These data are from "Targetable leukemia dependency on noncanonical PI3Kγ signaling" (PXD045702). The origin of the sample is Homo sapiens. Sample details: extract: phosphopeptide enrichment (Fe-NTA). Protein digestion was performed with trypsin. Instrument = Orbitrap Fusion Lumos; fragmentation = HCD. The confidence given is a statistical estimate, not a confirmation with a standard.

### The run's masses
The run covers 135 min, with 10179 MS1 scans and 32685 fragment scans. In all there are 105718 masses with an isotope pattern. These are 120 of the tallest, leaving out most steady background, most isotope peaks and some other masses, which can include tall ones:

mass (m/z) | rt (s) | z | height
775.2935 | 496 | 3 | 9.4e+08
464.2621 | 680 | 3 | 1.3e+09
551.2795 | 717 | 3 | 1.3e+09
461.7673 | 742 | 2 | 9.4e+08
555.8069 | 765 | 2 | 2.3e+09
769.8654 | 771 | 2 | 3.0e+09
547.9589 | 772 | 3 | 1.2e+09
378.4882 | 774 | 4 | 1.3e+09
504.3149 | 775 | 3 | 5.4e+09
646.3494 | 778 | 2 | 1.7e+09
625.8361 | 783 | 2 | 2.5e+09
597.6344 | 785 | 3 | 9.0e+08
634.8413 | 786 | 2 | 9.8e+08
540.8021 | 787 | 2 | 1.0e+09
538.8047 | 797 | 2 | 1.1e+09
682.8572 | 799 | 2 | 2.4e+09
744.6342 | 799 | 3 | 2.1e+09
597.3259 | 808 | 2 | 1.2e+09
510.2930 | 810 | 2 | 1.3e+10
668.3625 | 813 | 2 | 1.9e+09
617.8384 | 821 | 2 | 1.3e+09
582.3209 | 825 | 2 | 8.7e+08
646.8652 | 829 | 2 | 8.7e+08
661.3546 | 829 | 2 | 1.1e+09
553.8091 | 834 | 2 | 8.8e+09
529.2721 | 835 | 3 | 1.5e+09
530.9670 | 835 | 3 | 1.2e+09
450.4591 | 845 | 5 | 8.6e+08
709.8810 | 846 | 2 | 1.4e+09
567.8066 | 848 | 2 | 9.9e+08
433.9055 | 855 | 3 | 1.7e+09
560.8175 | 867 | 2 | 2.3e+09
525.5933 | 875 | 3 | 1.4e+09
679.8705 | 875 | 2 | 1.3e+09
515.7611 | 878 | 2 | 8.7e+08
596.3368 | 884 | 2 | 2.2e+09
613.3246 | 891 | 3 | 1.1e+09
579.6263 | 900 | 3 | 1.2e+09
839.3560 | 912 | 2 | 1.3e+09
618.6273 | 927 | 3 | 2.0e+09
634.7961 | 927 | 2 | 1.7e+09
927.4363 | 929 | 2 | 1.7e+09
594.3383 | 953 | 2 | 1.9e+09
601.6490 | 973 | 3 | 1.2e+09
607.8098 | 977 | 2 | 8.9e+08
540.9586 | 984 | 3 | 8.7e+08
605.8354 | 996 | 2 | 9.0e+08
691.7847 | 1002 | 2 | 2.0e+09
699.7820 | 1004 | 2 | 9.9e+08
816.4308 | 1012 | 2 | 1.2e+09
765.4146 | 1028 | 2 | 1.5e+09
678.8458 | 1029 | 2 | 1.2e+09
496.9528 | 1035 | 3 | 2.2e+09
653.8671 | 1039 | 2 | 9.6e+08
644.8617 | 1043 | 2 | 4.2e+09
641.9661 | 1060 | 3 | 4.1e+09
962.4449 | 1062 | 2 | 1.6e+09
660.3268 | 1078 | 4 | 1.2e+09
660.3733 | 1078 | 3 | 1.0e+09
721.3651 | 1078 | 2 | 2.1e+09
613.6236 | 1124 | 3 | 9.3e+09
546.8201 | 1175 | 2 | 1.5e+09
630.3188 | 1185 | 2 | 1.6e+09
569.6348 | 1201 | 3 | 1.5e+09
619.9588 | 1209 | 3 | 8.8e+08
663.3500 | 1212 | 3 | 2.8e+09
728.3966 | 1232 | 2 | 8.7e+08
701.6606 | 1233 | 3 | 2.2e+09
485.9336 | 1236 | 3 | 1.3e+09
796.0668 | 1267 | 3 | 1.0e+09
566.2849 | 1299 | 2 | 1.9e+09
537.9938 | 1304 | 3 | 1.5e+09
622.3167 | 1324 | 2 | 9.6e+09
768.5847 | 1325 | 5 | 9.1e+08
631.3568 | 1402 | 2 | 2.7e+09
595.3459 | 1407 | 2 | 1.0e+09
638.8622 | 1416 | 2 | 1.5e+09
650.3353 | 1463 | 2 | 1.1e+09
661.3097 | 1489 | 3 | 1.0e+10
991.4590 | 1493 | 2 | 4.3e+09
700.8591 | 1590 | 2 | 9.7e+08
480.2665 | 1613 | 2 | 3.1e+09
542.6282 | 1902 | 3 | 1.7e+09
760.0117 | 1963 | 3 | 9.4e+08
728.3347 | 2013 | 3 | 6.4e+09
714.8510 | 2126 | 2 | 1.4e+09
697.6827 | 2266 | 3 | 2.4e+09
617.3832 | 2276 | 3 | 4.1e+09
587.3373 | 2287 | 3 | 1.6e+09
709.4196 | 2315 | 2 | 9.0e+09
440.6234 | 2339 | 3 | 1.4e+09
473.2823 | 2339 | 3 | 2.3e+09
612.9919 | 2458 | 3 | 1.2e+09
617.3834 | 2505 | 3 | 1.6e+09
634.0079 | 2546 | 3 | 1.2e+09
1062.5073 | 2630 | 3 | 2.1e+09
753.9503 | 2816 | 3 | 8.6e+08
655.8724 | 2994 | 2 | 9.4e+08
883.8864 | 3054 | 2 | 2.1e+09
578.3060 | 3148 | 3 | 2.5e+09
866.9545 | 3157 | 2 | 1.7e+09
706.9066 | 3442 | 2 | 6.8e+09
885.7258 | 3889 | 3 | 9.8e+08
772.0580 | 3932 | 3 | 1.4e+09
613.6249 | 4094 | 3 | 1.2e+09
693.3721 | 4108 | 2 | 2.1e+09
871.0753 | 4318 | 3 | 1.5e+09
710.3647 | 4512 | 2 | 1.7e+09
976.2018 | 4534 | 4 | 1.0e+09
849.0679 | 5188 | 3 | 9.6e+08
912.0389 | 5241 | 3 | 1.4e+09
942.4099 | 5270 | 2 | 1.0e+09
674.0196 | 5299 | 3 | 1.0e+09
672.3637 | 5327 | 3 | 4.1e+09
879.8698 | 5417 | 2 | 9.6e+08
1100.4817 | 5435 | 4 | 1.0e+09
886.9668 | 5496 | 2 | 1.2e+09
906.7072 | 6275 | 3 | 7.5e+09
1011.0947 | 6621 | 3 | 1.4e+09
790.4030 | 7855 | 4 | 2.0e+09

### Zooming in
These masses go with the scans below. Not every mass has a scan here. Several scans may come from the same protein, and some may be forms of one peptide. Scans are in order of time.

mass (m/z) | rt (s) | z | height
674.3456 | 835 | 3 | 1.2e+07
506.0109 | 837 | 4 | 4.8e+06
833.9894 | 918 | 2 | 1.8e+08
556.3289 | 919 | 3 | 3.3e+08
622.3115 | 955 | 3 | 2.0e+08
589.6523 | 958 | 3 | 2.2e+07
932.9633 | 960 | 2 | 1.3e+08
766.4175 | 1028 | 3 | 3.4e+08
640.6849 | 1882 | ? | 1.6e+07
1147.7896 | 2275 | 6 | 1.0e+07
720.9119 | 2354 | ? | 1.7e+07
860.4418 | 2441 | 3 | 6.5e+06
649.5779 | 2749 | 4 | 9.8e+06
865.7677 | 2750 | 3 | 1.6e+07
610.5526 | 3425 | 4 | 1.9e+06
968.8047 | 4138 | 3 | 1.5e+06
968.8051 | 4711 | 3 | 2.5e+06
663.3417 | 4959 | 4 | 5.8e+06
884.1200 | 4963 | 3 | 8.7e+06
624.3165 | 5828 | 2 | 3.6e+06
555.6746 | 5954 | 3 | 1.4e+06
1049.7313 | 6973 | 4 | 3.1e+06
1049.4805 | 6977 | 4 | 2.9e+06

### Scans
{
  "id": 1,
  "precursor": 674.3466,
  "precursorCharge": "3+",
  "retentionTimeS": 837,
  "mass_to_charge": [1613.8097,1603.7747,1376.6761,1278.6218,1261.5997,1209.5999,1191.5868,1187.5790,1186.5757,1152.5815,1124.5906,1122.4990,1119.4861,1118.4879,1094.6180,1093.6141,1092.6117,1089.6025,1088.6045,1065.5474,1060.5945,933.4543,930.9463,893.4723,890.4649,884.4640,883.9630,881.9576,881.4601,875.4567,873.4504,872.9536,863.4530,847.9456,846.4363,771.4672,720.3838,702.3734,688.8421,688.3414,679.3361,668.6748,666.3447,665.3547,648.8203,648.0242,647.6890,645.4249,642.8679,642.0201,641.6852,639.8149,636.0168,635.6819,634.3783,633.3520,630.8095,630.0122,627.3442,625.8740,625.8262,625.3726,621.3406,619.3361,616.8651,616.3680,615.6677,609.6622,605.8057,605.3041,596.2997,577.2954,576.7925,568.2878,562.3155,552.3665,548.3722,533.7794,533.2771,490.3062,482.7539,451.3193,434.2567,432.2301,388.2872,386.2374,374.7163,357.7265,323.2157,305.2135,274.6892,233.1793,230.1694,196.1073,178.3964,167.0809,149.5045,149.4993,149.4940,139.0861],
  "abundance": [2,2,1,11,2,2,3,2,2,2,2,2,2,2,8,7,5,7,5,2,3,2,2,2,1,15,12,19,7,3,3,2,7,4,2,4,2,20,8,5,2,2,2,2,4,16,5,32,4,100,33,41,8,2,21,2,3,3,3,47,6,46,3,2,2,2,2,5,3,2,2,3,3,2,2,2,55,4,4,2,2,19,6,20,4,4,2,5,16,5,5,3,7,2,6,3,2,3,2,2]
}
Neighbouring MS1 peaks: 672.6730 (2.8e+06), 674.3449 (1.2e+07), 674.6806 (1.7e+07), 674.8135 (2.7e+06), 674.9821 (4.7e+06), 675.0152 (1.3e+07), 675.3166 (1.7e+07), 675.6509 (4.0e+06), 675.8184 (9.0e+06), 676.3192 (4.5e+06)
Suggested sequence: [+304.2071]-RASEDTTSGS[+79.9663]PPK[+304.2071] (near certain, 99%)
From: Apoptosis inhibitor 5 (API5, Q9BZZ5)
Ion assignments: y2++ = 274.6892; tag ion = 305.2135; y3++ = 323.2157; y4-H3PO4++ = 357.7265; b4++ = 374.7163; y5-H3PO4++ = 386.2374; b5++ = 432.2301; y1 = 451.3193; b6++ = 482.7539; b7++ = 533.2771; b7++ M+1 = 533.7794; y2 = 548.3722; b8++ = 576.7925; b8++ M+1 = 577.2954; b9-H2O++ = 596.2997; b9++ = 605.3041; b9++ M+1 = 605.8057; b10-H3PO4++ = 639.8149; precursor-H3PO4+++ = 641.6852; y3 = 645.4249; precursor-NH3+++ = 668.6748; b11-H3PO4++ = 688.3414; b11-H3PO4++ M+1 = 688.8421; y5-H3PO4 = 771.4672; b5 = 863.4530; y8-H3PO4 = 1060.5945; b7 = 1065.5474; a8 = 1124.5906; b8 = 1152.5815; b9-H2O = 1191.5868; b9 = 1209.5999; b10-H3PO4 = 1278.6218

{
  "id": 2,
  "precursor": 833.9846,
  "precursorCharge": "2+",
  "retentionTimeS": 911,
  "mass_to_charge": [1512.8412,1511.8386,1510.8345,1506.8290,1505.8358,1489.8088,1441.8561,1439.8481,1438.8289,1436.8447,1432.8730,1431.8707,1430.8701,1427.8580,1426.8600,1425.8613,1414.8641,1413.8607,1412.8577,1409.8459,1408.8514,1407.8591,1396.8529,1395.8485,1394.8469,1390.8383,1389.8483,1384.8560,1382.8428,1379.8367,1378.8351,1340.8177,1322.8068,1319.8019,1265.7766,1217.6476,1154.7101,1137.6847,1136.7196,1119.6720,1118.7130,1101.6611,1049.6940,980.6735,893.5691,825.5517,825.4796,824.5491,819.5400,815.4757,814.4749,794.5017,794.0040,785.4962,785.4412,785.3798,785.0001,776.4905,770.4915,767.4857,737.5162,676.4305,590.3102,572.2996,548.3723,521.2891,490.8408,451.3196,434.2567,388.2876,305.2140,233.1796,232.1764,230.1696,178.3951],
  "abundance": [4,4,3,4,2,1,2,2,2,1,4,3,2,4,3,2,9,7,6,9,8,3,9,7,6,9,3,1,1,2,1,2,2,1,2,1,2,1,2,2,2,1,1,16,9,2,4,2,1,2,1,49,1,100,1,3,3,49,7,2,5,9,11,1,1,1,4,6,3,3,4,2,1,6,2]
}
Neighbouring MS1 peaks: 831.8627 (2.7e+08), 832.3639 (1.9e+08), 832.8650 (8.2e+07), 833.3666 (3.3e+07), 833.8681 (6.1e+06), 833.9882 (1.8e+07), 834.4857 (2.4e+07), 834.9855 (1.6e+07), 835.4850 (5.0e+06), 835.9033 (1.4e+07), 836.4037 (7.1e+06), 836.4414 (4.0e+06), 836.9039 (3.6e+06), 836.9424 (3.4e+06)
Suggested sequence: [+304.2071]-K[+304.2071]SS[+79.9663]AGPK[+304.2071] (very likely, 90%)
From: Apoptosis inhibitor 5 (API5, Q9BZZ5)
Ion assignments: tag ion = 305.2140; y1 = 451.3196; y2 = 548.3723; y4 = 676.4305; b1 = 737.5162; precursor-H3PO4++ = 785.0001; b2 = 824.5491; precursor-NH3++ = 825.4796; b2 M+1 = 825.5517; b3-H3PO4 = 893.5691

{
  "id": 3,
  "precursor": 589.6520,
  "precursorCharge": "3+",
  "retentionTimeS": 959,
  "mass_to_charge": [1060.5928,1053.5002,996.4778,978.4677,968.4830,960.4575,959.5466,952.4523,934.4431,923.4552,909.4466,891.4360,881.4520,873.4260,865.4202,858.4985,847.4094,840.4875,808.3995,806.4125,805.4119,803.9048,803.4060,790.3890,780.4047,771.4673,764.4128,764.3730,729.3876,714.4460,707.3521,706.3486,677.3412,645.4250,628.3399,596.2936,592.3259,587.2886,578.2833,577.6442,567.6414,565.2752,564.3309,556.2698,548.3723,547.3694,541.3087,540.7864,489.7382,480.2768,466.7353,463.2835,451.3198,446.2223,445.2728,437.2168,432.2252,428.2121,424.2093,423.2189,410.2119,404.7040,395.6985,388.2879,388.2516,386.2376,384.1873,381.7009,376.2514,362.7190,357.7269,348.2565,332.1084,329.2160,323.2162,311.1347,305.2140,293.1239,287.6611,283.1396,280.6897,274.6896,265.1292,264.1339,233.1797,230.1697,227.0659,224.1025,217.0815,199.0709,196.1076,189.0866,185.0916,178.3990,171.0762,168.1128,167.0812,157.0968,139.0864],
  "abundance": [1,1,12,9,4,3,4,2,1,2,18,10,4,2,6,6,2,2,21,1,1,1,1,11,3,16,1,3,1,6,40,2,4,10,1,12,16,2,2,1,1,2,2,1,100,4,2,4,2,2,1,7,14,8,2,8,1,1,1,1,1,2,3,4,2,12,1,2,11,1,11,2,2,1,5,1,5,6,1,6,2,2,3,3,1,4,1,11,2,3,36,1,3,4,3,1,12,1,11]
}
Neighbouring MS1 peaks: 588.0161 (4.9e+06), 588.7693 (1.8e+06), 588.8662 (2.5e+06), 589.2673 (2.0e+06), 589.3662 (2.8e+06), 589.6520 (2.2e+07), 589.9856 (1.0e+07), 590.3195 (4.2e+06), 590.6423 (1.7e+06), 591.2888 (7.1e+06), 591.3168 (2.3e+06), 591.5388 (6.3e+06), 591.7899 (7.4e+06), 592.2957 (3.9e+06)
Against scan 1, the neutral mass is about 254.08 Da lighter. Recurring here: scan 1's y1, y2, y2++, y3 and y3++.
Suggested sequence: [+304.2071]-ASEDTTSGS[-18.0106]PPK[+304.2071] (very likely, 90%)
From: Apoptosis inhibitor 5 (API5, Q9BZZ5)
Ion assignments: int(S[-18.0106]P-CO) = 139.0864; int(S[-18.0106]P) = 167.0812; int(TS-H2O) = 171.0762; int(TS) = 189.0866; int(SE-H2O) = 199.0709; int(SE) = 217.0815; int(GS[-18.0106]P) = 224.1025; int(S[-18.0106]PP) = 264.1339; y2++ = 274.6896; tag ion = 305.2140; int(SGS[-18.0106]P) = 311.1347; y3++ = 323.2162; int(SED) = 332.1084; a1 = 348.2565; y4++ = 357.7269; b1 = 376.2514; y5++ = 386.2376; b2-H2O = 445.2728; y1 = 451.3198; b2 = 463.2835; y7++ = 480.2768; y2 = 548.3723; a3 = 564.3309; b3 = 592.3259; y3 = 645.4250; b4 = 707.3521; y4 = 714.4460; y5 = 771.4673; a5 = 780.4047; b5-H2O = 790.3890; b5 = 808.3995; y6-H2O = 840.4875; y6 = 858.4985; a6 = 881.4520; b6-H2O = 891.4360; b6 = 909.4466; y7 = 959.5466; a7 = 968.4830; b7-H2O = 978.4677; b7 = 996.4778; b8 = 1053.5002; y8 = 1060.5928

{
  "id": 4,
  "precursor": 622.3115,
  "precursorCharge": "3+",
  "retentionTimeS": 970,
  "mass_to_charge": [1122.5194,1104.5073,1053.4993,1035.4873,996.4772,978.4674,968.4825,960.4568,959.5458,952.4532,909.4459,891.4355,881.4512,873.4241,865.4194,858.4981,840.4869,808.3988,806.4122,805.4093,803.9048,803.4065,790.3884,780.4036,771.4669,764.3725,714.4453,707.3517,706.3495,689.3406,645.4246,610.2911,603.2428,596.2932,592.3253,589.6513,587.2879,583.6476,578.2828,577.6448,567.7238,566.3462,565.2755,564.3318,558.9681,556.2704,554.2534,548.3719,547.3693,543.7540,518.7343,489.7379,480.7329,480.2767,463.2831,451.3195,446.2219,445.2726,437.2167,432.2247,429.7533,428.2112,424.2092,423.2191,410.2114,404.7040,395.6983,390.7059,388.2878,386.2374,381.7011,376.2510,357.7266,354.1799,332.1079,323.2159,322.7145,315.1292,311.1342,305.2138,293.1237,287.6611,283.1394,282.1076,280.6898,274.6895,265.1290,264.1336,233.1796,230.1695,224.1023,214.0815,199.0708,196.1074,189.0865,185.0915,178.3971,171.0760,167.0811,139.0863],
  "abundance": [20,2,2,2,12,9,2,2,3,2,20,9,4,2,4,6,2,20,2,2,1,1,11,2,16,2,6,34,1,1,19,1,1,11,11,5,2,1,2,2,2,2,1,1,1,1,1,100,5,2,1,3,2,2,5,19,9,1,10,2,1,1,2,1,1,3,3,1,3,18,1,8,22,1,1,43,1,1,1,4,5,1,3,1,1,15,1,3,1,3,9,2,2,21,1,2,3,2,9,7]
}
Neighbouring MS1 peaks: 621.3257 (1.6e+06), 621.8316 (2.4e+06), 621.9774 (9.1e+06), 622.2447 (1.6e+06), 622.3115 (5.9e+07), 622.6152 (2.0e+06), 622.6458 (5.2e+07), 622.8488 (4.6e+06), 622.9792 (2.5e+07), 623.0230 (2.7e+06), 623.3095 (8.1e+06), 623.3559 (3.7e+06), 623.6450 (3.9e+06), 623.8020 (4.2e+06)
Relative to scan 1, the neutral mass is about 156.11 Da lighter. The peaks in common include scan 1's y1, y2, y2++, y3 and y3++. Shifted by that mass: scan 1's b5 to 707.3517 (b4 here), b7 to 909.4459 (b6 here), b8 to 996.4772 (b7 here), b9 to 1053.4993 (b8 here).
Suggested sequence: [+304.2071]-ASEDTTSGS[+79.9663]PPK[+304.2071] (near certain, 99%)
From: Apoptosis inhibitor 5 (API5, Q9BZZ5)
Ion assignments: int(TS-H2O) = 171.0760; int(TS) = 189.0865; y2++ = 274.6895; tag ion = 305.2138; y3++ = 323.2159; int(SED) = 332.1079; y4-H3PO4++ = 357.7266; b1 = 376.2510; y5-H3PO4++ = 386.2374; y6-H3PO4++ = 429.7533; b2-H2O = 445.2726; y1 = 451.3195; b2 = 463.2831; y7-H3PO4++ = 480.2767; y2 = 548.3719; a3 = 564.3318; precursor-H3PO4+++ = 589.6513; b3 = 592.3253; y3 = 645.4246; b4-H2O = 689.3406; b4 = 707.3517; y4-H3PO4 = 714.4453; y5-H3PO4 = 771.4669; a5 = 780.4036; b5-H2O = 790.3884; b5 = 808.3988; y6-H3PO4 = 858.4981; a6 = 881.4512; b6-H2O = 891.4355; b6 = 909.4459; y7-H3PO4 = 959.5458; a7 = 968.4825; b7-H2O = 978.4674; b7 = 996.4772; b8-H2O = 1035.4873; b8 = 1053.4993; b9-H3PO4 = 1122.5194

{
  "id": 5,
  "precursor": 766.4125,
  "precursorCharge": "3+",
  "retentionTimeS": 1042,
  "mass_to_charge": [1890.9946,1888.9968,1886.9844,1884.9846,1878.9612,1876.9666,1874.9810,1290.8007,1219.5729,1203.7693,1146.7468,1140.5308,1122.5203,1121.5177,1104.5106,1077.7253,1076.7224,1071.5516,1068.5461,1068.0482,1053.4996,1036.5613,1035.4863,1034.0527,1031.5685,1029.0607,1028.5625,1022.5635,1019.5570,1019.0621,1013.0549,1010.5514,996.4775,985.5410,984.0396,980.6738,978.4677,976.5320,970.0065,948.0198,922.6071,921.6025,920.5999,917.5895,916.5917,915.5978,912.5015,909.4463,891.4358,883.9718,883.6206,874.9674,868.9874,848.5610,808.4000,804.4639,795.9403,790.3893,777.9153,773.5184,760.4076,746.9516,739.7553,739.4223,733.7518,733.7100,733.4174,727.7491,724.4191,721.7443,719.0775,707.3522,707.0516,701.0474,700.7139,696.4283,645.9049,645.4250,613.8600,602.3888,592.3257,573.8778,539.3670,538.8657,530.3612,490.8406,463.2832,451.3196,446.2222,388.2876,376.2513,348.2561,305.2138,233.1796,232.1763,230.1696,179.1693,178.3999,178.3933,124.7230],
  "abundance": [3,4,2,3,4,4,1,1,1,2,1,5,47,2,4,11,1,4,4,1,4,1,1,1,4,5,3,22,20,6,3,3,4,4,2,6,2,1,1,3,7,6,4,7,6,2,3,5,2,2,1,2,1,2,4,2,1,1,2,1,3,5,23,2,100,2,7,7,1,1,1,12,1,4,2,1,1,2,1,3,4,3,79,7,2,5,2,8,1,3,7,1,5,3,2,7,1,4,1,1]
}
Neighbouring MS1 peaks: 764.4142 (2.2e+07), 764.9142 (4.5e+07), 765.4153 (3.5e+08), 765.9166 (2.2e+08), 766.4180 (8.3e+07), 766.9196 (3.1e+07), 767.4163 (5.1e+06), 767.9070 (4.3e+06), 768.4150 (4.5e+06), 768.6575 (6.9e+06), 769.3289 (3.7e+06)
Compared with scan 4, this peptide measures about 432.30 Da heavier. The peaks in common include that scan's b2, b3, b4, b5, b6, b7, b8 and y1. Moved by the same mass, divided by the ion's charge: that scan's y2 to 980.6738 (y3 here), y2++ to 490.8406 (y3++ here), y3 to 1077.7253 (y4 here), y3++ to 539.3670 (y4++ here).
Suggested sequence: [+304.2071]-ASEDTTSGS[+79.9663]PPK[+304.2071]K[+304.2071] (near certain, 99%)
From: Apoptosis inhibitor 5 (API5, Q9BZZ5)
Ion assignments: tag ion = 305.2138; a1 = 348.2561; b1 = 376.2513; y1 = 451.3196; b2 = 463.2832; y3++ = 490.8406; int(PK[+304.2071]) = 530.3612; y4++ = 539.3670; y5-H3PO4++ = 573.8778; b3 = 592.3257; y6-H3PO4++ = 602.3888; y5-H2O++ = 613.8600; y7-H3PO4++ = 645.9049; y8-H3PO4++ = 696.4283; b4 = 707.3522; precursor-H3PO4+++ = 733.7518; y9-H3PO4++ = 746.9516; precursor-H2O+++ = 760.4076; b5-H2O = 790.3893; y9++ = 795.9403; y10-H3PO4++ = 804.4639; b5 = 808.4000; y11-H3PO4++ = 868.9874; b12-H3PO4++ = 874.9674; y2 = 883.6206; b6-H2O = 891.4358; b6 = 909.4463; y12-H3PO4++ = 912.5015; b7-H2O = 978.4677; y3 = 980.6738; b7 = 996.4775; b8-H2O = 1035.4863; b8 = 1053.4996; y4 = 1077.7253; b9-H3PO4 = 1122.5203; y5-H3PO4 = 1146.7468; y6-H3PO4 = 1203.7693; b10-H3PO4 = 1219.5729; y7-H3PO4 = 1290.8007

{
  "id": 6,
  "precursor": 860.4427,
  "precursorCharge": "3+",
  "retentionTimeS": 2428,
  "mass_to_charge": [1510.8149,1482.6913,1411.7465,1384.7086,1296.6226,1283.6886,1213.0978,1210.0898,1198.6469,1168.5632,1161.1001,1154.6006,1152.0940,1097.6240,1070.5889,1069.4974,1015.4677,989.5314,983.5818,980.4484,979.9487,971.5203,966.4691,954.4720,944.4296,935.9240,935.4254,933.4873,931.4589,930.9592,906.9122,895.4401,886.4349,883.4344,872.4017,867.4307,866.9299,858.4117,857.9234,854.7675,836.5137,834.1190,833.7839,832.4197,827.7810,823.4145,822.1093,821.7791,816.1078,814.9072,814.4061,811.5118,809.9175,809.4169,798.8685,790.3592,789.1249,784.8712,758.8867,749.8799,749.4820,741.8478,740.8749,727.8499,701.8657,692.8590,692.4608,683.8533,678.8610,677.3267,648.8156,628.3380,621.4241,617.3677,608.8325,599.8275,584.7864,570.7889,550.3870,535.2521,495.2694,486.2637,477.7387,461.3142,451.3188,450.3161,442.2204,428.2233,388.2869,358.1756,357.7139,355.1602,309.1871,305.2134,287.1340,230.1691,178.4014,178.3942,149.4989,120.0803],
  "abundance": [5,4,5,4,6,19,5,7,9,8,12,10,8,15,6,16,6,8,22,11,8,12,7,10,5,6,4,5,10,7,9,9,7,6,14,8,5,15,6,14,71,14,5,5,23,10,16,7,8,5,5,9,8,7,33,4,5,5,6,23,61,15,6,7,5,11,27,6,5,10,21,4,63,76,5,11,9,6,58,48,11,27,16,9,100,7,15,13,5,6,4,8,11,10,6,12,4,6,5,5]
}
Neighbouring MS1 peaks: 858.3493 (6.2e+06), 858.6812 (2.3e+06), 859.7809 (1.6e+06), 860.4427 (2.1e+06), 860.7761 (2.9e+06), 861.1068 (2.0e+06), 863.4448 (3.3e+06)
Suggested sequence: [+304.2071]-RSS[+79.9663]PAADVQGENFSGAAVK[+304.2071] (likely, 80%) or [+304.2071]-RS[+79.9663]SPAADVQGENFSGAAVK[+304.2071] (long shot, 20%)
These differ only in where the modification sits.
From: a variant or close relative of Leukocyte immunoglobulin-like receptor subfamily B member 4 (LILRB4, Q8NHJ6)
Ion assignments (best match): Imm-F = 120.0803; int(SGAA) = 287.1340; tag ion = 305.2134; b3-H3PO4++ = 309.1871; int(PAAD) = 355.1602; b4-H3PO4++ = 357.7139; b3++ = 358.1756; b5++ = 442.2204; y1 = 451.3188; b1 = 461.3142; b6++ = 477.7387; b7-H3PO4++ = 486.2637; b7++ = 535.2521; y2 = 550.3870; b8++ = 584.7864; b9-H3PO4++ = 599.8275; b3-H3PO4 = 617.3677; y3 = 621.4241; b10-H3PO4++ = 628.3380; b9++ = 648.8156; b10++ = 677.3267; y4 = 692.4608; b11-H3PO4++ = 692.8590; b11++ = 741.8478; y5 = 749.4820; b12-H3PO4++ = 749.8799; b12-NH3++ = 790.3592; b12++ = 798.8685; b13-H3PO4++ = 823.4145; precursor-H3PO4+++ = 827.7810; y6 = 836.5137; precursor-NH3+++ = 854.7675; b14-H3PO4++ = 866.9299; b14-H3PO4++ M+1 = 867.4307; b13++ = 872.4017; b5 = 883.4344; b15-H3PO4++ = 895.4401; b14-H2O++ = 906.9122; b16-H3PO4++ = 930.9592; b16-H3PO4++ M+1 = 931.4589; b15-H2O++ = 935.4254; b15-NH3++ = 935.9240; b15++ = 944.4296; b6 = 954.4720; b17-H3PO4++ = 966.4691; b7-H3PO4 = 971.5203; b16++ = 979.9487; b16++ M+1 = 980.4484; y7 = 983.5818; b17++ = 1015.4677; b7 = 1069.4974; b8-H3PO4 = 1070.5889; y8 = 1097.6240; b8 = 1168.5632; b9-H3PO4 = 1198.6469; y10 = 1283.6886; b9 = 1296.6226; b11-H3PO4 = 1384.7086; y11 = 1411.7465; b11 = 1482.6913; y12 = 1510.8149

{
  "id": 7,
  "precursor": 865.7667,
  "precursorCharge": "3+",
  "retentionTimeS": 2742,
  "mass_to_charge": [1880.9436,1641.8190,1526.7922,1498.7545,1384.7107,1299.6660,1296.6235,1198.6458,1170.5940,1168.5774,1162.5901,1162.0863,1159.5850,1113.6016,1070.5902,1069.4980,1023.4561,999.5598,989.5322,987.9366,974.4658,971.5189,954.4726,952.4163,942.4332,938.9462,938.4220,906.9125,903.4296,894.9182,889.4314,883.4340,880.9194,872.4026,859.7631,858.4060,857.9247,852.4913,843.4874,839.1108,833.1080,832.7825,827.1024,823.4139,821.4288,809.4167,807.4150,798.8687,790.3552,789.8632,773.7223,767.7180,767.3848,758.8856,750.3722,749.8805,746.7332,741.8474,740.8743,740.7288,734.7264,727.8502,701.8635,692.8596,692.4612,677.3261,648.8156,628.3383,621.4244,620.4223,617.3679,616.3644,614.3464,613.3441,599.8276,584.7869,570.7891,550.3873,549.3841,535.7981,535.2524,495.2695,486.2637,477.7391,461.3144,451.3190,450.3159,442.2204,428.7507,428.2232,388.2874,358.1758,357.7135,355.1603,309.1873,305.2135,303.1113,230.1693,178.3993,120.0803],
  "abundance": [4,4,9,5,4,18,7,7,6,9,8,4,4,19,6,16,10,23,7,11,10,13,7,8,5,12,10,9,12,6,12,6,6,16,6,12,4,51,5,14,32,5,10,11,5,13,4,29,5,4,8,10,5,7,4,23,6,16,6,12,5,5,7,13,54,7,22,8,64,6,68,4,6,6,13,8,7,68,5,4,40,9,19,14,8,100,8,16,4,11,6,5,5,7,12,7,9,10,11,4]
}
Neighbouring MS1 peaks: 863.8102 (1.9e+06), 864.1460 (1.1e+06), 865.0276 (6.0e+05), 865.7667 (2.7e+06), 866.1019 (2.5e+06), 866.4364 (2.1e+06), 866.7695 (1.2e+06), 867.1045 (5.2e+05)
Suggested sequence: [+304.2071]-RSS[+79.9663]PAADVQGENFC[+57.0215]AAVK[+304.2071] (very likely, 85%) or [+304.2071]-RS[+79.9663]SPAADVQGENFC[+57.0215]AAVK[+304.2071] (long shot, 15%)
These differ only in where the modification sits.
From: Leukocyte immunoglobulin-like receptor subfamily B member 4 (LILRB4, Q8NHJ6)
Ion assignments (best match): Imm-F = 120.0803; int(C[+57.0215]AA) = 303.1113; tag ion = 305.2135; b3-H3PO4++ = 309.1873; int(PAAD) = 355.1603; b4-H3PO4++ = 357.7135; b3++ = 358.1758; b6-H3PO4++ = 428.7507; b5++ = 442.2204; y1 = 451.3190; b1 = 461.3144; b6++ = 477.7391; b7-H3PO4++ = 486.2637; b7++ = 535.2524; b8-H3PO4++ = 535.7981; y2 = 550.3873; b8++ = 584.7869; b9-H3PO4++ = 599.8276; b3-H3PO4 = 617.3679; y3 = 621.4244; b10-H3PO4++ = 628.3383; b9++ = 648.8156; b10++ = 677.3261; y4 = 692.4612; b11-H3PO4++ = 692.8596; b11++ = 741.8474; b12-H3PO4++ = 749.8805; b12-H2O++ = 789.8632; b12-NH3++ = 790.3552; b12++ = 798.8687; b13-H3PO4++ = 823.4139; precursor-H3PO4+++ = 833.1080; y5 = 852.4913; precursor-H2O+++ = 859.7631; b13++ = 872.4026; b5 = 883.4340; b14-H3PO4++ = 903.4296; b15-H3PO4++ = 938.9462; b14++ = 952.4163; b6 = 954.4726; b7-H3PO4 = 971.5189; b16-H3PO4++ = 974.4658; b15++ = 987.9366; y6 = 999.5598; b16++ = 1023.4561; b7 = 1069.4980; b8-H3PO4 = 1070.5902; y7 = 1113.6016; b9-H3PO4 = 1198.6458; b9 = 1296.6235; y9 = 1299.6660; b11-H3PO4 = 1384.7107; b12-H3PO4 = 1498.7545; y11 = 1526.7922; y12 = 1641.8190; y15 = 1880.9436

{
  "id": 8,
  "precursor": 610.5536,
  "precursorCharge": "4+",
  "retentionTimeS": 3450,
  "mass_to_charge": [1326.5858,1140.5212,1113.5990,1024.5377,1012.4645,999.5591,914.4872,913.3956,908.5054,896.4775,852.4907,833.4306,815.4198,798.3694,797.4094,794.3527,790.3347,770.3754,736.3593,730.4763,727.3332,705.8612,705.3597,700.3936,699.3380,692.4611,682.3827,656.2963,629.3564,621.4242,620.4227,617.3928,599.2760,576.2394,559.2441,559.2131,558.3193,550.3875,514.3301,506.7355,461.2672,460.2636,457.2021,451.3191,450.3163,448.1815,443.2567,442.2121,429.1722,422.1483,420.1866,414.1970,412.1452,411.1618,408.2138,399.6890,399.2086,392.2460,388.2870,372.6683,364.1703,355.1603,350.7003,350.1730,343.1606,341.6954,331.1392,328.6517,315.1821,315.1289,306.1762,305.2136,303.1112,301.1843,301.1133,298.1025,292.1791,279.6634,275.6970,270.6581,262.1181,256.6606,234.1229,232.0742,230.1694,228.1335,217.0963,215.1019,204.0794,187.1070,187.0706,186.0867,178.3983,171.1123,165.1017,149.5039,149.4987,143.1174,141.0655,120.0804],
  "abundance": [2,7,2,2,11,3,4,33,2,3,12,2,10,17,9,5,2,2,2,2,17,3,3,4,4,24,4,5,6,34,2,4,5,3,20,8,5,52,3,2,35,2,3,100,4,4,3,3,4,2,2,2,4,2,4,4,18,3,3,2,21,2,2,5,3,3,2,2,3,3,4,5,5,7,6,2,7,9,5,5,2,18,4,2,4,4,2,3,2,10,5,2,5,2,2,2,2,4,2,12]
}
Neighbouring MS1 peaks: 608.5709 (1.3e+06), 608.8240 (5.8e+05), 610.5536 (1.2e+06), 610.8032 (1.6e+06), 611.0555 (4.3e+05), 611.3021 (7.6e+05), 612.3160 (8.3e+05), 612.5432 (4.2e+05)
Relative to scan 7, the neutral mass is about 156.09 Da lighter. The peaks in common include scan 7's y1, y2, y3, y4, y5, y6 and y7. Moved by the same mass: scan 7's b5 to 727.3332 (b4 here), b6 to 798.3694 (b5 here), b7 to 913.3956 (b6 here), b9 to 1140.5212 (b8 here).
Suggested sequence: [+304.2071]-SS[+79.9663]PAADVQGENFC[+57.0215]AAVK[+304.2071] (near certain, 98%)
From: Leukocyte immunoglobulin-like receptor subfamily B member 4 (LILRB4, Q8NHJ6)
Ion assignments: Imm-F = 120.0804; int(AV-CO) = 143.1174; int(AV) = 171.1123; int(QG) = 186.0867; int(AD) = 187.0706; int(DV-CO) = 187.1070; int(C[+57.0215]A-CO) = 204.0794; int(DV) = 215.1019; int(VQ) = 228.1335; int(C[+57.0215]A) = 232.0742; int(NF-CO) = 234.1229; int(NF) = 262.1181; y2++ = 275.6970; int(GEN) = 301.1133; int(C[+57.0215]AA) = 303.1112; tag ion = 305.2136; int(QGE) = 315.1289; int(DVQ) = 343.1606; int(PAAD) = 355.1603; b1 = 392.2460; int(ADVQ) = 414.1970; int(NFC[+57.0215]) = 422.1483; int(QGEN) = 429.1722; int(GENF) = 448.1815; y1 = 451.3191; b2-H3PO4 = 461.2672; y2 = 550.3875; b3-H3PO4 = 558.3193; b2 = 559.2441; y3 = 621.4242; b4-H3PO4 = 629.3564; b3 = 656.2963; y4 = 692.4611; a4 = 699.3380; b5-H3PO4 = 700.3936; y10-H2O++ = 705.3597; y10-H2O++ M+1 = 705.8612; b4 = 727.3332; a5 = 770.3754; b5 = 798.3694; b6-H3PO4 = 815.4198; y5 = 852.4907; b6 = 913.3956; b7-H3PO4 = 914.4872; y6 = 999.5591; b7 = 1012.4645; y7 = 1113.5990; b8 = 1140.5212; b10 = 1326.5858

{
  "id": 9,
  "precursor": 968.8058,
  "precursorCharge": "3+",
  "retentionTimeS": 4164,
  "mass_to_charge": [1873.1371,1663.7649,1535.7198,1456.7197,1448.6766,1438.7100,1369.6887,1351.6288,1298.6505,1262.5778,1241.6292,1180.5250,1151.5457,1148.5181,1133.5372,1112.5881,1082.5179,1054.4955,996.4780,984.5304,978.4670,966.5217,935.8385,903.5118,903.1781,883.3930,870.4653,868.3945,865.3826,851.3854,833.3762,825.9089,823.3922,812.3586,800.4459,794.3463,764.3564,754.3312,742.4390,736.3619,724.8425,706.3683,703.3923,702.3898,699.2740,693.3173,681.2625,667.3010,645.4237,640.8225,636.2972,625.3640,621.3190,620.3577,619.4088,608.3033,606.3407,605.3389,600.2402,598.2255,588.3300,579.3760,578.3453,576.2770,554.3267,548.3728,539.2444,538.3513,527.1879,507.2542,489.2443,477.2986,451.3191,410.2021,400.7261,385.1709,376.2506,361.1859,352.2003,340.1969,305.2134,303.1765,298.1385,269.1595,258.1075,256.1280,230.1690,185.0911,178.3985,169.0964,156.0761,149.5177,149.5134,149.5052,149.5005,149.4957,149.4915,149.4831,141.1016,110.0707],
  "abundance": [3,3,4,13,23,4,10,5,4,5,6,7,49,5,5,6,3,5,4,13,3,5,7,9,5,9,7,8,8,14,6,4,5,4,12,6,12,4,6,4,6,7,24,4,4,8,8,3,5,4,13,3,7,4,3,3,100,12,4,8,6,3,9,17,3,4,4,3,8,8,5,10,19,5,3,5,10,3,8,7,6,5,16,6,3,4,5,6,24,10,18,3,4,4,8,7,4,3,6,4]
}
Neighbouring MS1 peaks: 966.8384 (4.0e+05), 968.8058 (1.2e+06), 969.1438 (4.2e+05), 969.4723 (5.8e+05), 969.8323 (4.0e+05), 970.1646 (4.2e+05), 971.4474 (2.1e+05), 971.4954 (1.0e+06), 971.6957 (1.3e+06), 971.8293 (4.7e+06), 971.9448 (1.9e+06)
Suggested sequence: [+304.2071]-ATEPPPSQEGASPAEPSVY[+79.9663]ATLAIH (near certain, 99%)
From: Leukocyte immunoglobulin-like receptor subfamily B member 4 (LILRB4, Q8NHJ6)
Ion assignments: Imm-H = 110.0707; int(PA-CO) = 141.1016; y1 = 156.0761; int(PA) = 169.0964; int(PS) = 185.0911; int(ASP) = 256.1280; int(QE) = 258.1075; y2 = 269.1595; int(PAE) = 298.1385; tag ion = 305.2134; y3 = 340.1969; b1 = 376.2506; int(SPAE) = 385.1709; int(PPSQ) = 410.2021; b2 = 477.2986; int(PPPSQ) = 507.2542; int(PSVY[+79.9663]) = 527.1879; int(PPSQE) = 539.2444; y5 = 554.3267; y10++ = 576.2770; a3 = 578.3453; b3-H2O = 588.3300; int(PSVY[+79.9663]A) = 598.2255; b3 = 606.3407; y6 = 625.3640; int(PPPSQE) = 636.2972; int(PSVY[+79.9663]AT) = 699.2740; b4 = 703.3923; y13++ = 724.8425; b5 = 800.4459; y7 = 868.3945; b7-H2O = 966.5217; b7 = 984.5304; y9 = 1054.4955; b8 = 1112.5881; y10-H2O = 1133.5372; y10 = 1151.5457; b9 = 1241.6292; y11-H2O = 1262.5778; b10 = 1298.6505; y12 = 1351.6288; b11 = 1369.6887; b12-H2O = 1438.7100; y13 = 1448.6766; b12 = 1456.7197; y14 = 1535.7198; y16 = 1663.7649

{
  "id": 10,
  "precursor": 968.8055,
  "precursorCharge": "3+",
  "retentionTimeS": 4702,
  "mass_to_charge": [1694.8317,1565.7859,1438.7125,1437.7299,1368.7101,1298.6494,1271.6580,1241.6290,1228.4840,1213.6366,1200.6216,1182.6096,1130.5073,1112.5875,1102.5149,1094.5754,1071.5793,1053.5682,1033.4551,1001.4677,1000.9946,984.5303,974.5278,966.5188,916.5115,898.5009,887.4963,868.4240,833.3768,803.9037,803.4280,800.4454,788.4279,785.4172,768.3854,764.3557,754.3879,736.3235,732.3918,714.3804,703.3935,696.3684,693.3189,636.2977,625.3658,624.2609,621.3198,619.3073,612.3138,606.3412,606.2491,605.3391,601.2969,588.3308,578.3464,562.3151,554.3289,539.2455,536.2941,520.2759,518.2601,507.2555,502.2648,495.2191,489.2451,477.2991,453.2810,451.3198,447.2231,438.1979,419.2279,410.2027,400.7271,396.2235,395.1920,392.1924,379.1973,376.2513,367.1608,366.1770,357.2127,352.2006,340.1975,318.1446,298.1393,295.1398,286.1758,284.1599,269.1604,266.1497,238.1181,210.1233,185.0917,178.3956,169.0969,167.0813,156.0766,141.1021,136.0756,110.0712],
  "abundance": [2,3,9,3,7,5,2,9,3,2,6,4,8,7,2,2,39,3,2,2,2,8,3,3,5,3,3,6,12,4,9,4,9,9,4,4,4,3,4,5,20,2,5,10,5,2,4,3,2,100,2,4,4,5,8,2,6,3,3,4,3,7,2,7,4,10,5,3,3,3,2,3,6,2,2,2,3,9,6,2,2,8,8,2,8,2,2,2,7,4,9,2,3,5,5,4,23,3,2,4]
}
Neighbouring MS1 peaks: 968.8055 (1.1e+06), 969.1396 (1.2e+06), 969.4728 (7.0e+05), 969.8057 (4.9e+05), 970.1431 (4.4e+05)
Same precursor as scan 9, but 9 min later. A modification may sit on another residue here, which would move the fragments between the two sites. The peaks in common include that scan's b8, b9, b10, y1, y2, y3, y5 and y6.
Suggested sequence: [+304.2071]-ATEPPPSQEGAS[+79.9663]PAEPSVYATLAIH (near certain, 99%)
From: Leukocyte immunoglobulin-like receptor subfamily B member 4 (LILRB4, Q8NHJ6)
Ion assignments: Imm-H = 110.0712; Imm-Y = 136.0756; int(PA-CO) = 141.1021; y1 = 156.0766; int(PS-H2O) = 167.0813; int(PA) = 169.0969; int(PS) = 185.0917; int(PSV-H2O) = 266.1497; y2 = 269.1604; int(PSV) = 284.1599; int(ATL) = 286.1758; int(PAE) = 298.1393; y3 = 340.1975; int(ATLA) = 357.2127; b1 = 376.2513; int(PPPS) = 379.1973; int(PAEP) = 395.1920; int(PPSQ) = 410.2027; int(PSVY) = 447.2231; y4 = 453.2810; b2 = 477.2991; int(PPPSQ) = 507.2555; int(PSVYA) = 518.2601; y10++ = 536.2941; int(PPSQE) = 539.2455; y5 = 554.3289; a3 = 578.3464; b3-H2O = 588.3308; b3 = 606.3412; int(PSVYAT) = 619.3073; y6 = 625.3658; int(PPPSQE) = 636.2977; b4 = 703.3935; y7 = 788.4279; b5 = 800.4454; y8 = 887.4963; b7-H2O = 966.5188; y9 = 974.5278; b7 = 984.5303; y10-H2O = 1053.5682; y10 = 1071.5793; b8-H2O = 1094.5754; b8 = 1112.5875; y11-H2O = 1182.6096; y11 = 1200.6216; a9 = 1213.6366; b9 = 1241.6290; y12 = 1271.6580; b10 = 1298.6494; y13 = 1368.7101; y14-H3PO4 = 1437.7299; b12-H3PO4 = 1438.7125; y16-H3PO4 = 1565.7859; y17-H3PO4 = 1694.8317

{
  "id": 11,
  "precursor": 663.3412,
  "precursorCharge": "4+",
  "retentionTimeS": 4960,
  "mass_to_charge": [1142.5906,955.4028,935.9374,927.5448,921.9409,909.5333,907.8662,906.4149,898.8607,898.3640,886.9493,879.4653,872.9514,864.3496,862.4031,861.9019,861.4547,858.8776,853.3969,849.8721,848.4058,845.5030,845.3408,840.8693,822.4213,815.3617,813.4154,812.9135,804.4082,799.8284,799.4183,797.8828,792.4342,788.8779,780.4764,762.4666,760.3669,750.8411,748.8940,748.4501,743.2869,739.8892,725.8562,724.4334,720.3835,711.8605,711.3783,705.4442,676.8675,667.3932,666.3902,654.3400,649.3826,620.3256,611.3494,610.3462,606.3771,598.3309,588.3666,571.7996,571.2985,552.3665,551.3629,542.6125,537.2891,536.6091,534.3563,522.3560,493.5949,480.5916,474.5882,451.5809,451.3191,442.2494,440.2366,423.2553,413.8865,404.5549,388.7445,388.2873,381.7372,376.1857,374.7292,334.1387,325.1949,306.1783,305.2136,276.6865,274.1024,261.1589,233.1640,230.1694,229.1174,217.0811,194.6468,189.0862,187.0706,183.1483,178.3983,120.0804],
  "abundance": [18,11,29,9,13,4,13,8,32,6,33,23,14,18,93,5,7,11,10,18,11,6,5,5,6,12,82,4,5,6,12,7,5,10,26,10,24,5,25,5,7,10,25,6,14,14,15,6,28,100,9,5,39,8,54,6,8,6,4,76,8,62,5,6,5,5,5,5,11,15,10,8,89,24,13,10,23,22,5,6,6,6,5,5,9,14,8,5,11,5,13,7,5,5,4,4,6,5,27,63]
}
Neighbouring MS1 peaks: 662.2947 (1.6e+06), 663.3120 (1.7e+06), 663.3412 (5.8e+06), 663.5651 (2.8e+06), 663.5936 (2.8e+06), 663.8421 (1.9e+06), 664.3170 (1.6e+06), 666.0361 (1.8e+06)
Suggested sequence: [+304.2071]-REMASPPS[+79.9663]PLSGEFLDTK[+304.2071] (near certain, 99%)
From: Leukocyte immunoglobulin-like receptor subfamily B member 4 (LILRB4, Q8NHJ6) (or a close relative)
Ion assignments: Imm-F = 120.0804; int(GE) = 187.0706; int(DT-CO) = 189.0862; int(DT) = 217.0811; int(LD) = 229.1174; int(FL-CO) = 233.1640; int(FL) = 261.1589; int(SGE) = 274.1024; y2++ = 276.6865; tag ion = 305.2136; y3-H2O++ = 325.1949; int(GEF) = 334.1387; int(FLD) = 376.1857; y4-H2O++ = 381.7372; b5++ = 440.2366; y1 = 451.3191; y2-H2O = 534.3563; b7++ = 537.2891; y2 = 552.3665; b8-H3PO4++ = 571.7996; b9-H3PO4++ = 620.3256; y3-H2O = 649.3826; y3 = 667.3932; b10-H3PO4++ = 676.8675; b11-H3PO4++ = 720.3835; b10++ = 725.8562; b12-H3PO4++ = 748.8940; b11-H2O++ = 760.3669; y4-H2O = 762.4666; y4 = 780.4764; b12-H2O++ = 788.8779; b4 = 792.4342; b12++ = 797.8828; b13-H3PO4++ = 813.4154; b13-H2O++ = 853.3969; b5-H2O = 861.4547; b13++ = 862.4031; b5 = 879.4653; b14-H3PO4++ = 886.9493; y5-H2O = 909.5333; y5 = 927.5448; b14++ = 935.9374; b8-H3PO4 = 1142.5906

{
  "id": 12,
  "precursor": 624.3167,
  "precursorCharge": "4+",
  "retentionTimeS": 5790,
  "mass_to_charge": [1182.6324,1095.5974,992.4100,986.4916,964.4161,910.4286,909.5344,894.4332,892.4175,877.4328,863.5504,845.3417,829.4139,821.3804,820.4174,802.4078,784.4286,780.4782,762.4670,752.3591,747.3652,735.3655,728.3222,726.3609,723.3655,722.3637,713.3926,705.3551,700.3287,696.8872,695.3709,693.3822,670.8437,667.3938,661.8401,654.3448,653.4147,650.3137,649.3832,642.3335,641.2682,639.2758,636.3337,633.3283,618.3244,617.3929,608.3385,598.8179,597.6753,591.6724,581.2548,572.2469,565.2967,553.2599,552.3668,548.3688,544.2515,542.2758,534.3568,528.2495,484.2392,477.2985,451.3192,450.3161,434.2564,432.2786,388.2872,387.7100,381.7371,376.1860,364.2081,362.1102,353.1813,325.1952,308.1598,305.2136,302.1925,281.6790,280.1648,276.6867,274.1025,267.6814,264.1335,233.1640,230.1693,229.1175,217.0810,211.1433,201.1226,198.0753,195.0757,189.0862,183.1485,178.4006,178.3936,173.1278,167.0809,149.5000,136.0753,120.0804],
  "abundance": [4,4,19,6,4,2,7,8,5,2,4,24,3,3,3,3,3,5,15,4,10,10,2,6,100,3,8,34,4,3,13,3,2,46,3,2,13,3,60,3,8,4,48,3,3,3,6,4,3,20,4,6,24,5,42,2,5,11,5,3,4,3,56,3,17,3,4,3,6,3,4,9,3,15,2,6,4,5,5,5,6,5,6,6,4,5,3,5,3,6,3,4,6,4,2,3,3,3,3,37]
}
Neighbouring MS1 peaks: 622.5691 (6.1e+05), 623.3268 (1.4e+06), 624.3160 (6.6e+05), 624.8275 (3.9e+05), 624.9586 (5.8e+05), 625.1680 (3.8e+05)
Relative to scan 11, this peptide measures about 156.10 Da lighter. Recurring here: that scan's y1, y2, y2++, y3 and y4. Shifted by that mass: scan 11's b4 to 636.3337 (b3 here), b5 to 723.3655 (b4 here).
Suggested sequence: [+304.2071]-EMASPPS[+79.9663]PLSGEFLDTK[+304.2071] (very likely, 95%)
From: Leukocyte immunoglobulin-like receptor subfamily B member 4 (LILRB4, Q8NHJ6) (or a close relative)
Ion assignments: Imm-F = 120.0804; int(LS-CO) = 173.1278; int(PL-CO) = 183.1485; int(DT-CO) = 189.0862; int(LS) = 201.1226; int(PL) = 211.1433; int(DT) = 217.0810; int(LD) = 229.1175; y2-H2O++ = 267.6814; int(SGE) = 274.1025; y2++ = 276.6867; tag ion = 305.2136; y3-H2O++ = 325.1952; int(ASPP) = 353.1813; int(PPS[+79.9663]) = 362.1102; int(FLD) = 376.1860; y4-H2O++ = 381.7371; b1 = 434.2564; y1 = 451.3192; int(PLSGE) = 484.2392; y2-H2O = 534.3568; y2 = 552.3668; b2 = 565.2967; int(PPS[+79.9663]PL) = 572.2469; a3 = 608.3385; b3-H2O = 618.3244; b3 = 636.3337; y3-H2O = 649.3832; y3 = 667.3938; a4 = 695.3709; y10-H2O++ = 696.8872; b4-H2O = 705.3551; b4 = 723.3655; y4-H2O = 762.4670; y4 = 780.4782; b5-H2O = 802.4078; b5 = 820.4174; y13-H2O++ = 877.4328; y5-H2O = 909.5344; b7-H3PO4 = 986.4916; y7-H2O = 1095.5974; y8-H2O = 1182.6324

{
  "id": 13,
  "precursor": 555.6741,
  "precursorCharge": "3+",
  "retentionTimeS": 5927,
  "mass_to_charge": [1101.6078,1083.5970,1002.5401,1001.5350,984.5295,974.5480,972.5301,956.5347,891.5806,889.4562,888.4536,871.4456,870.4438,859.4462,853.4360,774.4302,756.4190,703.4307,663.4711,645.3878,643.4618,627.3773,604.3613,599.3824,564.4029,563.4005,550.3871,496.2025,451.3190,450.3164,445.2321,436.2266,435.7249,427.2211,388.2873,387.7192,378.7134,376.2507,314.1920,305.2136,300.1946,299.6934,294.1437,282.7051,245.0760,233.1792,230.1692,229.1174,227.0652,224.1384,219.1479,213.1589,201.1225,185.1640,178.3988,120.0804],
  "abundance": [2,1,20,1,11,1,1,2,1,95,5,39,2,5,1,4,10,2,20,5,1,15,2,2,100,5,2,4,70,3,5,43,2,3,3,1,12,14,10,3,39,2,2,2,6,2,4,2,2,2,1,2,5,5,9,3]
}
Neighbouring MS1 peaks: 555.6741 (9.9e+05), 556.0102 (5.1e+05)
Suggested sequence: [+304.2071]-AS[-18.0106]SLEDLVLK[+304.2071] (toss-up, 45%) or [+304.2071]-ASS[-18.0106]LEDLVLK[+304.2071] (toss-up, 45%)
These differ only in where the modification sits.
From: Superkiller complex protein 2 (SKIC2, Q15477)
Ion assignments (best match): int(LV-CO) = 185.1640; int(SL) = 201.1225; int(LV) = 213.1589; int(ED-H2O) = 227.0652; int(DL) = 229.1174; int(ED) = 245.0760; y2++ = 282.7051; tag ion = 305.2136; b1 = 376.2507; y1 = 451.3190; y2 = 564.4029; b4-H2O = 627.3773; b4 = 645.3878; y3 = 663.4711; b5-H2O = 756.4190; b5 = 774.4302; b6-H2O = 871.4456; b6 = 889.4562; y5 = 891.5806; a7 = 974.5480; b7-H2O = 984.5295; b7 = 1002.5401; b8-H2O = 1083.5970; b8 = 1101.6078

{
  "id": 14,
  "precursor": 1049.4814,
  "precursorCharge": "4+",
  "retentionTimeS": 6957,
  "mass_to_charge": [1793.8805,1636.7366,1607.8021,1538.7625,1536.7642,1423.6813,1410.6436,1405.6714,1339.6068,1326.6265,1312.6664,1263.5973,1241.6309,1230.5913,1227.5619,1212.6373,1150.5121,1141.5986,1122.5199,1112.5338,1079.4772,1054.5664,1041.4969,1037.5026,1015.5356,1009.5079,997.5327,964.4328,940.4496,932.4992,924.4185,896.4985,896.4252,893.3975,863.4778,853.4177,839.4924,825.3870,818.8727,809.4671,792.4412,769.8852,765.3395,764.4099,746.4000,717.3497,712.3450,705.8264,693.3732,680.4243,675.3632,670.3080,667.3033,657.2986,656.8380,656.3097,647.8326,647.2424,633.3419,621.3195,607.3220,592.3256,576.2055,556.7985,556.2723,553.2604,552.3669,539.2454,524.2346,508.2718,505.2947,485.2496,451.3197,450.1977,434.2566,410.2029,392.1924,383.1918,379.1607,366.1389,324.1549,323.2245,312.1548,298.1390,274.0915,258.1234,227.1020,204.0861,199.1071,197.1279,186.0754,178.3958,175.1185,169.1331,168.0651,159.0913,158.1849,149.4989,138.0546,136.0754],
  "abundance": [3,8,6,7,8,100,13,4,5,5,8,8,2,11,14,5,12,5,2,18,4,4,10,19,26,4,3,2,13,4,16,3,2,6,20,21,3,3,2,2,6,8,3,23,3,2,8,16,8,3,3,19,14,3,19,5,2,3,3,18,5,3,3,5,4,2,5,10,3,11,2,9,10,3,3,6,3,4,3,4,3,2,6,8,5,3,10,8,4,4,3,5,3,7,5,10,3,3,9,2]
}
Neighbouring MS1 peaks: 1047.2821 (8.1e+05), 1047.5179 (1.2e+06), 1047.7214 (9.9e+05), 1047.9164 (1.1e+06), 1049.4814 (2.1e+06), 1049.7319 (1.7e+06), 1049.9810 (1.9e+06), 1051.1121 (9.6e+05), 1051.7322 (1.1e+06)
Suggested sequence: [+304.2071]-EASTAVS[+79.9663]T[+79.9663]PEAPEPPSQEQWAIPVDATSPVGDFYR isolated at M+1 (near certain, 99%)
From: Superkiller complex protein 2 (SKIC2, Q15477)
Ion assignments: Imm-Y = 136.0754; Imm-W = 159.0913; int(PV-CO) = 169.1331; y1 = 175.1185; int(PV) = 197.1279; int(PE-CO) = 199.1071; int(PE) = 227.1020; int(WA) = 258.1234; int(PEA) = 298.1390; int(PVD) = 312.1548; int(PEP) = 324.1549; int(PVDA) = 383.1918; int(PPSQ) = 410.2029; b1 = 434.2566; y3 = 485.2496; b2 = 505.2947; int(PEAPE) = 524.2346; int(PPSQE) = 539.2454; b3 = 592.3256; y5 = 657.2986; int(PPSQEQ) = 667.3033; b4-H2O = 675.3632; b4 = 693.3732; y13++ = 712.3450; b5-H2O = 746.4000; b5 = 764.4099; y7 = 853.4177; b6 = 863.4778; b7-H3PO4 = 932.4992; y8 = 940.4496; y9 = 1041.4969; y10 = 1112.5338; y11 = 1227.5619; y22++ = 1230.5913; y12 = 1326.6265; b10-H3PO4 = 1339.6068; y13-H2O = 1405.6714; b11-H3PO4 = 1410.6436; y13 = 1423.6813; y14 = 1536.7642; y15 = 1607.8021; b13-H3PO4 = 1636.7366; y16 = 1793.8805

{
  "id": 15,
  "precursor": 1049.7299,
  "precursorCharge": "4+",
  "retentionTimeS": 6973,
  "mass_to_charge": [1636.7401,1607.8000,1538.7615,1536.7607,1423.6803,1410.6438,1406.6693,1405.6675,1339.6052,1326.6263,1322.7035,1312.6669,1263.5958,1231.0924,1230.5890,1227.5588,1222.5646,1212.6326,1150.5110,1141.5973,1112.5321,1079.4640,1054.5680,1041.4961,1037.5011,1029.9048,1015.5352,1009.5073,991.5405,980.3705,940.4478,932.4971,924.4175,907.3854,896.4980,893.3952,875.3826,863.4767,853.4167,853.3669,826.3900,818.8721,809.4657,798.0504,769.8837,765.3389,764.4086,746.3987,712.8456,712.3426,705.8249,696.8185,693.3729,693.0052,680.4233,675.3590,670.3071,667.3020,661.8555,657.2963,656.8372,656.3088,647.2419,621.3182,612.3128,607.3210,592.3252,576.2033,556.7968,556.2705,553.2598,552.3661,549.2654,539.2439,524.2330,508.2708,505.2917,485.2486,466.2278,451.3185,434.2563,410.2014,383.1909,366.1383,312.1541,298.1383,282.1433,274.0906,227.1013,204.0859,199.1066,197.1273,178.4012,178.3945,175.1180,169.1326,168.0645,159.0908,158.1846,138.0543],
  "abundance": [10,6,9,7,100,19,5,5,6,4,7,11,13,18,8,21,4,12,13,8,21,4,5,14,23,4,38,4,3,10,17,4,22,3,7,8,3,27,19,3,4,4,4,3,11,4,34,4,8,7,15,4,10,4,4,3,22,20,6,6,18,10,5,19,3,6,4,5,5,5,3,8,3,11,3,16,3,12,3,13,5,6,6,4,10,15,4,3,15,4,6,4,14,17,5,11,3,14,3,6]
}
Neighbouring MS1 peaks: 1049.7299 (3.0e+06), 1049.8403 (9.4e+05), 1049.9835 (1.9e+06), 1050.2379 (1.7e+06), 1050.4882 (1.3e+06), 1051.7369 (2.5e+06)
Suggested sequence: [+304.2071]-EASTAVS[+79.9663]T[+79.9663]PEAPEPPSQEQWAIPVDATSPVGDFYR isolated at M+2 (very likely, 95%)
From: Superkiller complex protein 2 (SKIC2, Q15477)
Ion assignments: Imm-W = 159.0908; y1 = 175.1180; int(PPS) = 282.1433; int(PEA) = 298.1383; int(PVD) = 312.1541; int(PVDA) = 383.1909; int(PPSQ) = 410.2014; b1 = 434.2563; y3 = 485.2486; b2 = 505.2917; int(PEAPE) = 524.2330; int(PPSQE) = 539.2439; b3 = 592.3252; y5 = 657.2963; int(PPSQEQ) = 667.3020; b4-H2O = 675.3590; b4 = 693.3729; y13++ = 712.3426; y13++ M+1 = 712.8456; b5-H2O = 746.3987; b5 = 764.4086; y7 = 853.4167; b6 = 863.4767; b7-H3PO4 = 932.4971; y8 = 940.4478; y9 = 1041.4961; y10 = 1112.5321; y11 = 1227.5588; y22++ = 1230.5890; y22++ M+1 = 1231.0924; y12 = 1326.6263; b10-H3PO4 = 1339.6052; y13-H2O = 1405.6675; y13-H2O M+1 = 1406.6693; b11-H3PO4 = 1410.6438; y13 = 1423.6803; y14 = 1536.7607; y15 = 1607.8000; b13-H3PO4 = 1636.7401

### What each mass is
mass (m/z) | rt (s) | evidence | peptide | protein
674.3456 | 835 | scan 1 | [+304.2071]-RASEDTTSGS[+79.9663]PPK[+304.2071] | API5
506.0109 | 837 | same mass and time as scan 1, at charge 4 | [+304.2071]-RASEDTTSGS[+79.9663]PPK[+304.2071] | API5
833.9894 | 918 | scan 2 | [+304.2071]-K[+304.2071]SS[+79.9663]AGPK[+304.2071] | API5
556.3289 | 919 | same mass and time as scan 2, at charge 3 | [+304.2071]-K[+304.2071]SS[+79.9663]AGPK[+304.2071] | API5
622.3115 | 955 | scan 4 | [+304.2071]-ASEDTTSGS[+79.9663]PPK[+304.2071] | API5
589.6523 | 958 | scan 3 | [+304.2071]-ASEDTTSGS[-18.0106]PPK[+304.2071] | API5
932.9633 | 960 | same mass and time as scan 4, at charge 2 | [+304.2071]-ASEDTTSGS[+79.9663]PPK[+304.2071] | API5
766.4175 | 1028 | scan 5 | [+304.2071]-ASEDTTSGS[+79.9663]PPK[+304.2071]K[+304.2071] | API5
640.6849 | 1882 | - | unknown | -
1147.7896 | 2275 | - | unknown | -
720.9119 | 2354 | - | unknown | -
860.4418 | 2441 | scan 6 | [+304.2071]-RSS[+79.9663]PAADVQGENFSGAAVK[+304.2071] (site uncertain) | a variant or close relative of LILRB4
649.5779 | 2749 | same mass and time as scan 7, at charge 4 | [+304.2071]-RSS[+79.9663]PAADVQGENFC[+57.0215]AAVK[+304.2071] (site uncertain) | LILRB4
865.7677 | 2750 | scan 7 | [+304.2071]-RSS[+79.9663]PAADVQGENFC[+57.0215]AAVK[+304.2071] (site uncertain) | LILRB4
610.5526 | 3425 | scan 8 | [+304.2071]-SS[+79.9663]PAADVQGENFC[+57.0215]AAVK[+304.2071] | LILRB4
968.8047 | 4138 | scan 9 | [+304.2071]-ATEPPPSQEGASPAEPSVY[+79.9663]ATLAIH | LILRB4
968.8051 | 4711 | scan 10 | [+304.2071]-ATEPPPSQEGAS[+79.9663]PAEPSVYATLAIH | LILRB4
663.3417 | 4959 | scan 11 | [+304.2071]-REMASPPS[+79.9663]PLSGEFLDTK[+304.2071] | LILRB4 (or a close relative)
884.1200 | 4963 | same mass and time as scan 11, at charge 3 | [+304.2071]-REMASPPS[+79.9663]PLSGEFLDTK[+304.2071] | LILRB4 (or a close relative)
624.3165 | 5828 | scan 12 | [+304.2071]-EMASPPS[+79.9663]PLSGEFLDTK[+304.2071] | LILRB4 (or a close relative)
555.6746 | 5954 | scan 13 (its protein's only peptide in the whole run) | [+304.2071]-AS[-18.0106]SLEDLVLK[+304.2071] (site uncertain) | SKIC2 (rests on one peptide)
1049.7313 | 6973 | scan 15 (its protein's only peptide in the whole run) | [+304.2071]-EASTAVS[+79.9663]T[+79.9663]PEAPEPPSQEQWAIPVDATSPVGDFYR isolated at M+2 | SKIC2 (rests on one peptide)
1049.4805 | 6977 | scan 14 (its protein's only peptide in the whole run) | [+304.2071]-EASTAVS[+79.9663]T[+79.9663]PEAPEPPSQEQWAIPVDATSPVGDFYR isolated at M+1 | SKIC2 (rests on one peptide)

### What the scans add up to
- Scans 1, 2, 3, 4 and 5: 4 peptides of Apoptosis inhibitor 5 (API5, Q9BZZ5). These scans cover residues 455-474 of its 524 residues.
- Scans 6, 7, 8, 9, 10, 11 and 12: 6 peptides of Leukocyte immunoglobulin-like receptor subfamily B member 4 (LILRB4, Q8NHJ6) or of its close relatives.
- Scans 13, 14 and 15: 2 peptides of Superkiller complex protein 2 (SKIC2, Q15477). These scans cover residues 254-298 of its 1246 residues.